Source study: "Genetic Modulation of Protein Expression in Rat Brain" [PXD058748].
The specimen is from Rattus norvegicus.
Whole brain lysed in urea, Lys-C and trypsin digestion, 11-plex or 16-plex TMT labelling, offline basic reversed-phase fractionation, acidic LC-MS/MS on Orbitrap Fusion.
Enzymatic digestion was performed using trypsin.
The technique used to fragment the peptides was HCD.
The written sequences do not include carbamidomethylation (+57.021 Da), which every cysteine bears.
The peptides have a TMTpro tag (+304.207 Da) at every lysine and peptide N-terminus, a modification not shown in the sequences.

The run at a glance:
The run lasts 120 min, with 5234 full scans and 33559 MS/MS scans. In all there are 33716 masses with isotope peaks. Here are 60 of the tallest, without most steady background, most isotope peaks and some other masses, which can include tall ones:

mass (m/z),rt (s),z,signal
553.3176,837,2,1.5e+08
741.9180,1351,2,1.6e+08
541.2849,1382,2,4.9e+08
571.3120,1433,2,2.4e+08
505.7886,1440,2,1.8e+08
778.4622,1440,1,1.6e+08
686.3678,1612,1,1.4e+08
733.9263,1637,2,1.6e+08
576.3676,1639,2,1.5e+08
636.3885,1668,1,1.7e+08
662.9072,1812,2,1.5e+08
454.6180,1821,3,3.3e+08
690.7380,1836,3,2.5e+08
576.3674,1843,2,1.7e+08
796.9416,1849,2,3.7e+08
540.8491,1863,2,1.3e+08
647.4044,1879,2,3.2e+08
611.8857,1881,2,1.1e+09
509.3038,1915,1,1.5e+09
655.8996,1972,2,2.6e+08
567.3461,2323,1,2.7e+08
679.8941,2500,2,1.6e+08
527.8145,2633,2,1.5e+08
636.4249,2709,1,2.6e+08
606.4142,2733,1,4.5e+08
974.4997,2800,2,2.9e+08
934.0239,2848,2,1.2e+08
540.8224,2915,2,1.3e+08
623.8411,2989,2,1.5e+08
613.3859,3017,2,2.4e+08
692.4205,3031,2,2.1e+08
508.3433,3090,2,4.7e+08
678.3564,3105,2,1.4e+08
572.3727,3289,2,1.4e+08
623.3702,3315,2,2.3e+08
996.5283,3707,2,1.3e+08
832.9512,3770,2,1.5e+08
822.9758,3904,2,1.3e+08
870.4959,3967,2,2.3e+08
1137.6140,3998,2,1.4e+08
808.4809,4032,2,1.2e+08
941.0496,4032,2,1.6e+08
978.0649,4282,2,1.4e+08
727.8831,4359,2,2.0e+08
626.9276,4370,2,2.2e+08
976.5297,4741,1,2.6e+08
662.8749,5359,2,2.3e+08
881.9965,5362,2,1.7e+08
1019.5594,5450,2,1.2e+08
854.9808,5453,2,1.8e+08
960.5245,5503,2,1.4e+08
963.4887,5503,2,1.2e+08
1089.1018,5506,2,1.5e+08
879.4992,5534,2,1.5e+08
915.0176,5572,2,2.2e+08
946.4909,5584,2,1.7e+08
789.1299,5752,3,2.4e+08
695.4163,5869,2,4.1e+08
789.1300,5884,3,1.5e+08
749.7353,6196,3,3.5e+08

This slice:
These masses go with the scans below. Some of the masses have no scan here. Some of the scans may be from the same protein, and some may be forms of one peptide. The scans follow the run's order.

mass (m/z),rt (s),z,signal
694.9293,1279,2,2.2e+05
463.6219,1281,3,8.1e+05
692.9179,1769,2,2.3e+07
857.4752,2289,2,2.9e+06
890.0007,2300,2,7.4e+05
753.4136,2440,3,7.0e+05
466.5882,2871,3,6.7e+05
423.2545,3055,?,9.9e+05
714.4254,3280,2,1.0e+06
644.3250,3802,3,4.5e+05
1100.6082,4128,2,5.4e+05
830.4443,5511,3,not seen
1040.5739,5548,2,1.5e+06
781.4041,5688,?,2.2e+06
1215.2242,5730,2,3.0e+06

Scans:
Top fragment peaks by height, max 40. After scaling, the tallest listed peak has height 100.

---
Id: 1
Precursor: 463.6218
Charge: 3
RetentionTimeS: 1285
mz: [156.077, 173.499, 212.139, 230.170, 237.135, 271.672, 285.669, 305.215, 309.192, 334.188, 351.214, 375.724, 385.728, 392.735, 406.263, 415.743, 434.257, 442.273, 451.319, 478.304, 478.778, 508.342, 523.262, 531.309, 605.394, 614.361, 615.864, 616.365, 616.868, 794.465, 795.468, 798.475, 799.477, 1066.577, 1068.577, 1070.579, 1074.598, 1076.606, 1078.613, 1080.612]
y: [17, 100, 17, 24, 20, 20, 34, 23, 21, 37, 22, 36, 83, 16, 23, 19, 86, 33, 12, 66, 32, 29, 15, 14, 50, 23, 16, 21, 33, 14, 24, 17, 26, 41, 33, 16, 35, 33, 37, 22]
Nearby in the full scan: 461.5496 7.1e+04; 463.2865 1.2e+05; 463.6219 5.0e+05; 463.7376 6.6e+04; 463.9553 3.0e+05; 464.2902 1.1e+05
Likeliest peptide: EPPRPGK - 0.85
From: ATP-binding cassette sub-family F member 1 (Abcf1, Q6MG08)
Ion assignments:
434.257,b1
478.304,y6 2+
605.394,y3
508.342,y2
305.215,cleaved tag
406.263,a1
351.214,int. PPR
392.735,b4 2+
531.309,b2
451.319,y1

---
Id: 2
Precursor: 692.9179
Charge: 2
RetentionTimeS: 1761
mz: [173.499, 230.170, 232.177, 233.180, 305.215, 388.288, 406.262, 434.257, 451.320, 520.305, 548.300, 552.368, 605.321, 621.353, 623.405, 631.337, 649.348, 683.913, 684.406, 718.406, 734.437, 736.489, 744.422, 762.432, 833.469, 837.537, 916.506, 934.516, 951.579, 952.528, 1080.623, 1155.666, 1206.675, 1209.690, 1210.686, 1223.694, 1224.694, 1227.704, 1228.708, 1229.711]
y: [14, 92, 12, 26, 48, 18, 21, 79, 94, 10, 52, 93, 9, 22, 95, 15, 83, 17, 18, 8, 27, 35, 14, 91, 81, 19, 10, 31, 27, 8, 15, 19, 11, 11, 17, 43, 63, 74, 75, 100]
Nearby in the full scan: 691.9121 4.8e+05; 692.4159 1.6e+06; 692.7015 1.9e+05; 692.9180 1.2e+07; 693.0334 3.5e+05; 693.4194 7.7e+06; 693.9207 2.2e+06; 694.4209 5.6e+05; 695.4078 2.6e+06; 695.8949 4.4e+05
Likeliest peptide: ENTLATK - 0.60; or ENTIATK - 0.40
The sequence fits with Ile and with Leu.
From: Ras/Rap GTPase-activating protein SynGAP (Syngap1, Q9QUH6) (or a close relative)
Ion assignments (top candidate):
623.405,y3
451.320,y1
552.368,y2
762.432,b4
649.348,b3
833.469,b5
434.257,b1
548.300,b2
305.215,cleaved tag
736.489,y4
934.516,b6
734.437,a4
951.579,y6
621.353,a3
406.262,a1
837.537,y5
684.406,p-NH3 2+
683.913,p-H2O 2+
631.337,b3-H2O
744.422,b4-H2O
520.305,a2
916.506,b6-H2O

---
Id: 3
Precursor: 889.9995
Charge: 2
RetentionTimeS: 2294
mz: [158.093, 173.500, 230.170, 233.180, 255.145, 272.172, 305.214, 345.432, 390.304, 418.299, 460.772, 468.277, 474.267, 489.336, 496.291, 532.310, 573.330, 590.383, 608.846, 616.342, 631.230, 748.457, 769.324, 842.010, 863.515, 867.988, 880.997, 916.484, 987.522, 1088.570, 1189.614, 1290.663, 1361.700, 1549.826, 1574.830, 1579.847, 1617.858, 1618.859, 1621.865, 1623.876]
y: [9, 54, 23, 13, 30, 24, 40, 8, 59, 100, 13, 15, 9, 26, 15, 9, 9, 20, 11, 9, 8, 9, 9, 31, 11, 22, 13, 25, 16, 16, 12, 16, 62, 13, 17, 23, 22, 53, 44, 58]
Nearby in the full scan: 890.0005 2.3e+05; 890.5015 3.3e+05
Likeliest peptide: IATTTAGAATAATTPR - 0.99
From: Nuclear mitotic apparatus protein 1 (Numa1, F1LW91)
Ion assignments:
418.299,b1
1361.700,y15
390.304,a1
305.214,cleaved tag
255.145,y2-NH3
489.336,b2
916.484,y10
272.172,y2
590.383,b3
987.522,y11
1290.663,y14
1088.570,y12
880.997,p-H2O 2+
1189.614,y13
863.515,b6
474.267,y4
158.093,y1-NH3
616.342,y6

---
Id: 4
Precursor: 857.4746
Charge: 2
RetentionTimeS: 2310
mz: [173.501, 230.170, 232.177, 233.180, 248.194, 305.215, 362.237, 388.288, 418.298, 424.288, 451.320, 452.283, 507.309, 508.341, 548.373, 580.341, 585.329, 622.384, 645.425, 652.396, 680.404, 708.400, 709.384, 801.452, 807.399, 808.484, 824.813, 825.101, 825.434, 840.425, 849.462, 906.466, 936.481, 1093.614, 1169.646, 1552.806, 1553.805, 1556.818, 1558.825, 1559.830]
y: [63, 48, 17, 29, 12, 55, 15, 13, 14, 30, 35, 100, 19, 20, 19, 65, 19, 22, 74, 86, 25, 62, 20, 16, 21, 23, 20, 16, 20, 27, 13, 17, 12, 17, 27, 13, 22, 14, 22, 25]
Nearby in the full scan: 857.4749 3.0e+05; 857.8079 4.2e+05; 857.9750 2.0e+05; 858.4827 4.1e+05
Likeliest peptide: GCVGEVSVNGK - 0.90
From: Heparan sulfate proteoglycan 2 (Hspg2, F1LTJ5)
Ion assignments:
305.215,cleaved tag
451.320,y1
808.484,y5
622.384,y3
807.399,b5
508.341,y2
906.466,b6
1093.614,y8
362.237,b1

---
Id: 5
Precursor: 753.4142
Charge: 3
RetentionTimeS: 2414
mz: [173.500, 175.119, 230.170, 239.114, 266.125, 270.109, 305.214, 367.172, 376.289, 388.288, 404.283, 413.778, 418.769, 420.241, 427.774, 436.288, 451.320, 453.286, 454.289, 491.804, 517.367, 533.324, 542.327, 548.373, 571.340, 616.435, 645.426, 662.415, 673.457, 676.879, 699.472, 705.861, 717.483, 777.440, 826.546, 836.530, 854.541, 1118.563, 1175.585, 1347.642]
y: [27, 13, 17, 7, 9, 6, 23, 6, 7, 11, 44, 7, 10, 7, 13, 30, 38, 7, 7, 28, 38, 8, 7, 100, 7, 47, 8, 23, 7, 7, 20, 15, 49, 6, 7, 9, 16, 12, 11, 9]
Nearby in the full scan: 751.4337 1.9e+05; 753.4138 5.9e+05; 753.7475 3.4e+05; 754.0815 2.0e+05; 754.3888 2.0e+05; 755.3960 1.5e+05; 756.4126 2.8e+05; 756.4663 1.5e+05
Likeliest peptide: VLVTHQTGPDEDNPK - 0.99
From: Plexin-A4 (Plxna4, D3ZES7)
Ion assignments:
548.373,y2
717.483,b4
616.435,b3
404.283,b1
517.367,b2
451.320,y1
491.804,b6 2+
305.214,cleaved tag
662.415,y3
699.472,b4-H2O
854.541,b5
427.774,b5 2+
1118.563,y7
1175.585,y8
418.769,b5-H2O 2+
266.125,int. HQ
836.530,b5-H2O
533.324,b7-H2O 2+
826.546,a5
376.289,a1
542.327,b7 2+
239.114,int. TH
676.879,b10 2+
270.109,int. GPD
777.440,y4
367.172,int. THQ

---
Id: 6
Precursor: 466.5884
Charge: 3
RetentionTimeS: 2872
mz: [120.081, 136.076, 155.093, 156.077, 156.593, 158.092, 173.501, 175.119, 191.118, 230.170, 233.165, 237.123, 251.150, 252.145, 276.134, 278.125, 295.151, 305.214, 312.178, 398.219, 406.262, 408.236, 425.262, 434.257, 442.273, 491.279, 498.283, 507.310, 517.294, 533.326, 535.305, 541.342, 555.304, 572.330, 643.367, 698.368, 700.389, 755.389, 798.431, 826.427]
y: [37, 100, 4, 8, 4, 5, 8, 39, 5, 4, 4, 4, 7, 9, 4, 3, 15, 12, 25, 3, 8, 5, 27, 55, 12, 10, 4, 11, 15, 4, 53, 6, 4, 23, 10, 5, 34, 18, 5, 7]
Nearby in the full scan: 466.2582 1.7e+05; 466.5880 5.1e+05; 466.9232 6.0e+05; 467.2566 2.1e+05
Likeliest peptide: ETYGAFLHR - 0.99
From: Exocyst complex component 7 (Exoc7, O54922)
Ion assignments:
136.076,immonium Y
434.257,b1
535.305,b2
175.119,y1
120.081,immonium F
700.389,y6
425.262,y3
312.178,y2
572.330,y4
755.389,b4
295.151,y2-NH3
517.294,b2-H2O
305.214,cleaved tag
507.310,a2
643.367,y5
406.262,a1
826.427,b5
251.150,int. LH
698.368,b3
408.236,y3-NH3
158.092,y1-NH3
798.431,a5
276.134,int. GAF
156.593,y2 2+
555.304,y4-NH3
398.219,int. FLH

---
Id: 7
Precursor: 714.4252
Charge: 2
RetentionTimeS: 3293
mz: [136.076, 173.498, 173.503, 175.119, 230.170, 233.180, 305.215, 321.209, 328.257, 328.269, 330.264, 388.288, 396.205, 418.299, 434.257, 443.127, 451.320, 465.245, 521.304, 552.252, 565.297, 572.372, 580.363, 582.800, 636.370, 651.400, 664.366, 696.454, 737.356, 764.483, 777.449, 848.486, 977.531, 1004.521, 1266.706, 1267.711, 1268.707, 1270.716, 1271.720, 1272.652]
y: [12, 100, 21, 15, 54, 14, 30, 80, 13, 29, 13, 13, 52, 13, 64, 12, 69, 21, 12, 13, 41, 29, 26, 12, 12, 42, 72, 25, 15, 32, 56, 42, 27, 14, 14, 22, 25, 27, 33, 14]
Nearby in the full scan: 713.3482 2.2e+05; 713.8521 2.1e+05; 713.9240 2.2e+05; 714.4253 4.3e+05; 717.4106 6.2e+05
Likeliest peptide: EMVLAEK - 0.99
From: Dolichyl-diphosphooligosaccharide--protein glycosyltransferase subunit MAGT1 (rCG_38031, A6IV36)
Ion assignments:
664.366,b3
451.320,y1
434.257,b1
777.449,b4
848.486,b5
651.400,y3
565.297,b2
764.483,y4
305.215,cleaved tag
977.531,b6
580.363,y2
636.370,a3

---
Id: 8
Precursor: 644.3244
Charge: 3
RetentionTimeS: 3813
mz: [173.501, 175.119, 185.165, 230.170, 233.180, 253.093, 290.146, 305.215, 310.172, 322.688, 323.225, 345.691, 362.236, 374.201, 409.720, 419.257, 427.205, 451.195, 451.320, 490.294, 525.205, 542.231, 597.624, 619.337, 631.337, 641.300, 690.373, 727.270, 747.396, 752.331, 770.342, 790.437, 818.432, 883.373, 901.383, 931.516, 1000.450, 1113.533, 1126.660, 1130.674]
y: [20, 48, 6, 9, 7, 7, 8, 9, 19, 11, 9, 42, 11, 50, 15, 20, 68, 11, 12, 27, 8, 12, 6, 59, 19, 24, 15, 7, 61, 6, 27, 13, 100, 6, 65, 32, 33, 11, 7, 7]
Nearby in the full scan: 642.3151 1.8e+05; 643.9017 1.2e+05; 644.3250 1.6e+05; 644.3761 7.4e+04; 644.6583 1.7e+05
Likeliest peptide: GQEAGALVMEVDHDR - 0.99
From: Ankyrin repeat domain 13 family, member D (Predicted) (Ankrd13d, A6HYX0)
Ion assignments:
818.432,b6
427.205,y3
901.383,y7
747.396,b5
619.337,b3
175.119,y1
1000.450,y8
931.516,b7
490.294,b2
770.342,y6
641.300,y5
690.373,b4
790.437,a6
542.231,y4
451.195,y7 2+
1113.533,y9
362.236,b1
305.215,cleaved tag
290.146,y2
525.205,y4-NH3
253.093,int. DH
752.331,y6-H2O
883.373,y7-H2O

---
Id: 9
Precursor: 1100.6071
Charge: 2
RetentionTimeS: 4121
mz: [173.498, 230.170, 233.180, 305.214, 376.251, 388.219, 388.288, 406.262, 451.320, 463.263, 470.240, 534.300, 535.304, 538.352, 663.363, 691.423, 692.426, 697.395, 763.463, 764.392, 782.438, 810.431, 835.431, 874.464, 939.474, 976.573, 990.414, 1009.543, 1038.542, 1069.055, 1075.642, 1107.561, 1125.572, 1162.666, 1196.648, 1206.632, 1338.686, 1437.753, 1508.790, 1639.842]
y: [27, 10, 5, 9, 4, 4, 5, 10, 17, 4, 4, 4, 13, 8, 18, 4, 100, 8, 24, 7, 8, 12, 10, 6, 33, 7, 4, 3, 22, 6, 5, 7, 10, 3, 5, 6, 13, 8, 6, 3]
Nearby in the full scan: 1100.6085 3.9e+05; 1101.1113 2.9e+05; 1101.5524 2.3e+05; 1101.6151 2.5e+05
Likeliest peptide: TEQFEVSVNVAPGSK - 0.99
From: Inter alpha-trypsin inhibitor, heavy chain 4 (Itih4, F7EYF5)
Ion assignments:
692.426,y4
939.474,b5
763.463,y5
1038.542,b6
663.363,b3
451.320,y1
535.304,b2
1338.686,b9
810.431,b4
1125.572,b7
406.262,b1
305.214,cleaved tag
1437.753,b10
782.438,a4
538.352,y2
1107.561,b7-H2O
976.573,y7
1206.632,b8-H2O
1508.790,b11
1075.642,y8
1162.666,y9

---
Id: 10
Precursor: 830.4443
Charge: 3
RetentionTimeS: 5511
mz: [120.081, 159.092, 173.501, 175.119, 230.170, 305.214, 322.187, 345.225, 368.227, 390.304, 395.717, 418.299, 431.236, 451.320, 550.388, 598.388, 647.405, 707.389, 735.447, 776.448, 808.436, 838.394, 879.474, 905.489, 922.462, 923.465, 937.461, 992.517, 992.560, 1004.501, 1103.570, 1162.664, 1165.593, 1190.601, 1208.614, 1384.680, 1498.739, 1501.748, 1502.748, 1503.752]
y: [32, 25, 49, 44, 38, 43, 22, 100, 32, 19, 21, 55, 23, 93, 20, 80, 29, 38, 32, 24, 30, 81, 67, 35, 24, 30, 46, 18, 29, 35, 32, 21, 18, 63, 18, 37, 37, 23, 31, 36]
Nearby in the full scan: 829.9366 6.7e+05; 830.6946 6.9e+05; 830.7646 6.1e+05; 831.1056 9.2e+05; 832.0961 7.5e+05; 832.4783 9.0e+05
Likeliest peptide: LSSDTALLGHSVTENLSDGLR - 0.99
From: ATP-binding cassette sub-family B member 10, mitochondrial (Abcb10, Q5FVL8)
Ion assignments:
345.225,y3
879.474,b6
1190.601,y11
418.299,b1
175.119,y1
305.214,cleaved tag
707.389,b4
1384.680,y13
1004.501,y9
1103.570,y10
808.436,b5
992.560,b7
1162.664,b9
390.304,a1
Probably mixed in: LTQEESFSVWDEHFK/3 at m/z 830.76, with y1 451.320, y2 598.388, b3 647.405, y3 735.447, b4 776.448, b5 905.489, b6 992.517, y6 1165.593

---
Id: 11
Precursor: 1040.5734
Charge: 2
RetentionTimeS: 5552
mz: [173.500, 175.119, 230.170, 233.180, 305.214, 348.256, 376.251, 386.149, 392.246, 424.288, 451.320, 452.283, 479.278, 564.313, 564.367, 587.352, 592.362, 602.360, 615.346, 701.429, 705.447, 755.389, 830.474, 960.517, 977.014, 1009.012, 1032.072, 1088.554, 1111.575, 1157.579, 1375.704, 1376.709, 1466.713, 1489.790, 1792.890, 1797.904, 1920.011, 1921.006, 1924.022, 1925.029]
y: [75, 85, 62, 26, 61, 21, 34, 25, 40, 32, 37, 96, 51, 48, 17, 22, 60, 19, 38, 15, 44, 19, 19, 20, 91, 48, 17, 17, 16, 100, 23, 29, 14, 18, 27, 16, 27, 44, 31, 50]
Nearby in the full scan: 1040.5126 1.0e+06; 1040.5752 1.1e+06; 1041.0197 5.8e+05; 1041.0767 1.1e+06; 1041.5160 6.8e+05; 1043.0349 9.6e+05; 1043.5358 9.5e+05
Likeliest peptide: SSLISSLEEEVSILNR - 0.99
From: Nuclear mitotic apparatus protein 1 (Numa1, F1LW91)
Ion assignments:
175.119,y1
305.214,cleaved tag
592.362,b3
479.278,b2
705.447,b4
392.246,b1
1376.709,y12 isotope
1375.704,y12
602.360,y5
830.474,y7
564.367,a3
1088.554,y9
1032.072,p-NH3 2+
701.429,y6

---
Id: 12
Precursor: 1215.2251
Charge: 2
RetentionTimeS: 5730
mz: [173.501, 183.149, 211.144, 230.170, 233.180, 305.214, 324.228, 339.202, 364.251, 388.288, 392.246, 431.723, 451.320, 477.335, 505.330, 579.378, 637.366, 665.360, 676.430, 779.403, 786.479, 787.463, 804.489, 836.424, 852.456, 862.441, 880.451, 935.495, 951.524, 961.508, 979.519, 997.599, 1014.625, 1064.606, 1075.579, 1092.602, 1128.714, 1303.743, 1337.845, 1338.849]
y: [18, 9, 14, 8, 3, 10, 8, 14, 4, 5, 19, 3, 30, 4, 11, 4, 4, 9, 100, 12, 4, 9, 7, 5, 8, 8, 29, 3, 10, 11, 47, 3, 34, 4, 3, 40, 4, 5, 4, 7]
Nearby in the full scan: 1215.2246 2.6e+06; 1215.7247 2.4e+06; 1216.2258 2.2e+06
Likeliest peptide: SLCNTVIPIIPLQPQK - 0.99
From: E3 ubiquitin-protein ligase (Ubr1, D5MTG9)
Ion assignments:
676.430,y3
979.519,b6
1092.602,b7
1014.625,y6
451.320,y1
880.451,b5
392.246,b1
339.202,int. PLQ
211.144,int. IP
779.403,b4
505.330,b2
961.508,b6-H2O
305.214,cleaved tag
951.524,a6
183.149,int. IP-CO
787.463,y4-NH3
665.360,b3
862.441,b5-H2O
852.456,a5
324.228,int. IPI
804.489,y4
637.366,a3
1337.845,y9
364.251,a1
477.335,a2
1064.606,a7
786.479,y4-H2O
579.378,y2
997.599,y6-NH3
1075.579,b7-NH3

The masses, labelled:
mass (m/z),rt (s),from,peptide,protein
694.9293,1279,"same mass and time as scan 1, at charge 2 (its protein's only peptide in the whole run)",EPPRPGK,Abcf1 (rests on one peptide)
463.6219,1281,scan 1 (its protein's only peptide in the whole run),EPPRPGK,Abcf1 (rests on one peptide)
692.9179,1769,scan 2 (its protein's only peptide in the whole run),ENTLATK (I or L uncertain),Syngap1 (or a close relative) (rests on one peptide)
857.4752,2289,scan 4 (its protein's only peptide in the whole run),GCVGEVSVNGK,Hspg2 (rests on one peptide)
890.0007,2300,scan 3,IATTTAGAATAATTPR,Numa1
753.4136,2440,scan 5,VLVTHQTGPDEDNPK,Plxna4
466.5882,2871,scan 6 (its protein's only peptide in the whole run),ETYGAFLHR,Exoc7 (rests on one peptide)
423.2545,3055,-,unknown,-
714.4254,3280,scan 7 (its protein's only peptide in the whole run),EMVLAEK,Dolichyl-diphosphooligosaccharide--protein glycosyltransferase subunit MAGT1 (A6IV36) (rests on one peptide)
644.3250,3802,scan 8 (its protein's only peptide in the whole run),GQEAGALVMEVDHDR,Ankrd13d (rests on one peptide)
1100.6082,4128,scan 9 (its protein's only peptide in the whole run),TEQFEVSVNVAPGSK,Itih4 (rests on one peptide)
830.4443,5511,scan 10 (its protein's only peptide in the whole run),LSSDTALLGHSVTENLSDGLR,Abcb10 (rests on one peptide)
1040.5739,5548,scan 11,SSLISSLEEEVSILNR,Numa1
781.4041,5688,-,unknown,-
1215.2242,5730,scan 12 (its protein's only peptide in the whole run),SLCNTVIPIIPLQPQK,Ubr1 (rests on one peptide)

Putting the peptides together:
- Scans 3 and 11: 2 peptides of Nuclear mitotic apparatus protein 1 (Numa1, F1LW91). These scans cover residues 1218-1233 and 2084-2099 of its 2106 residues.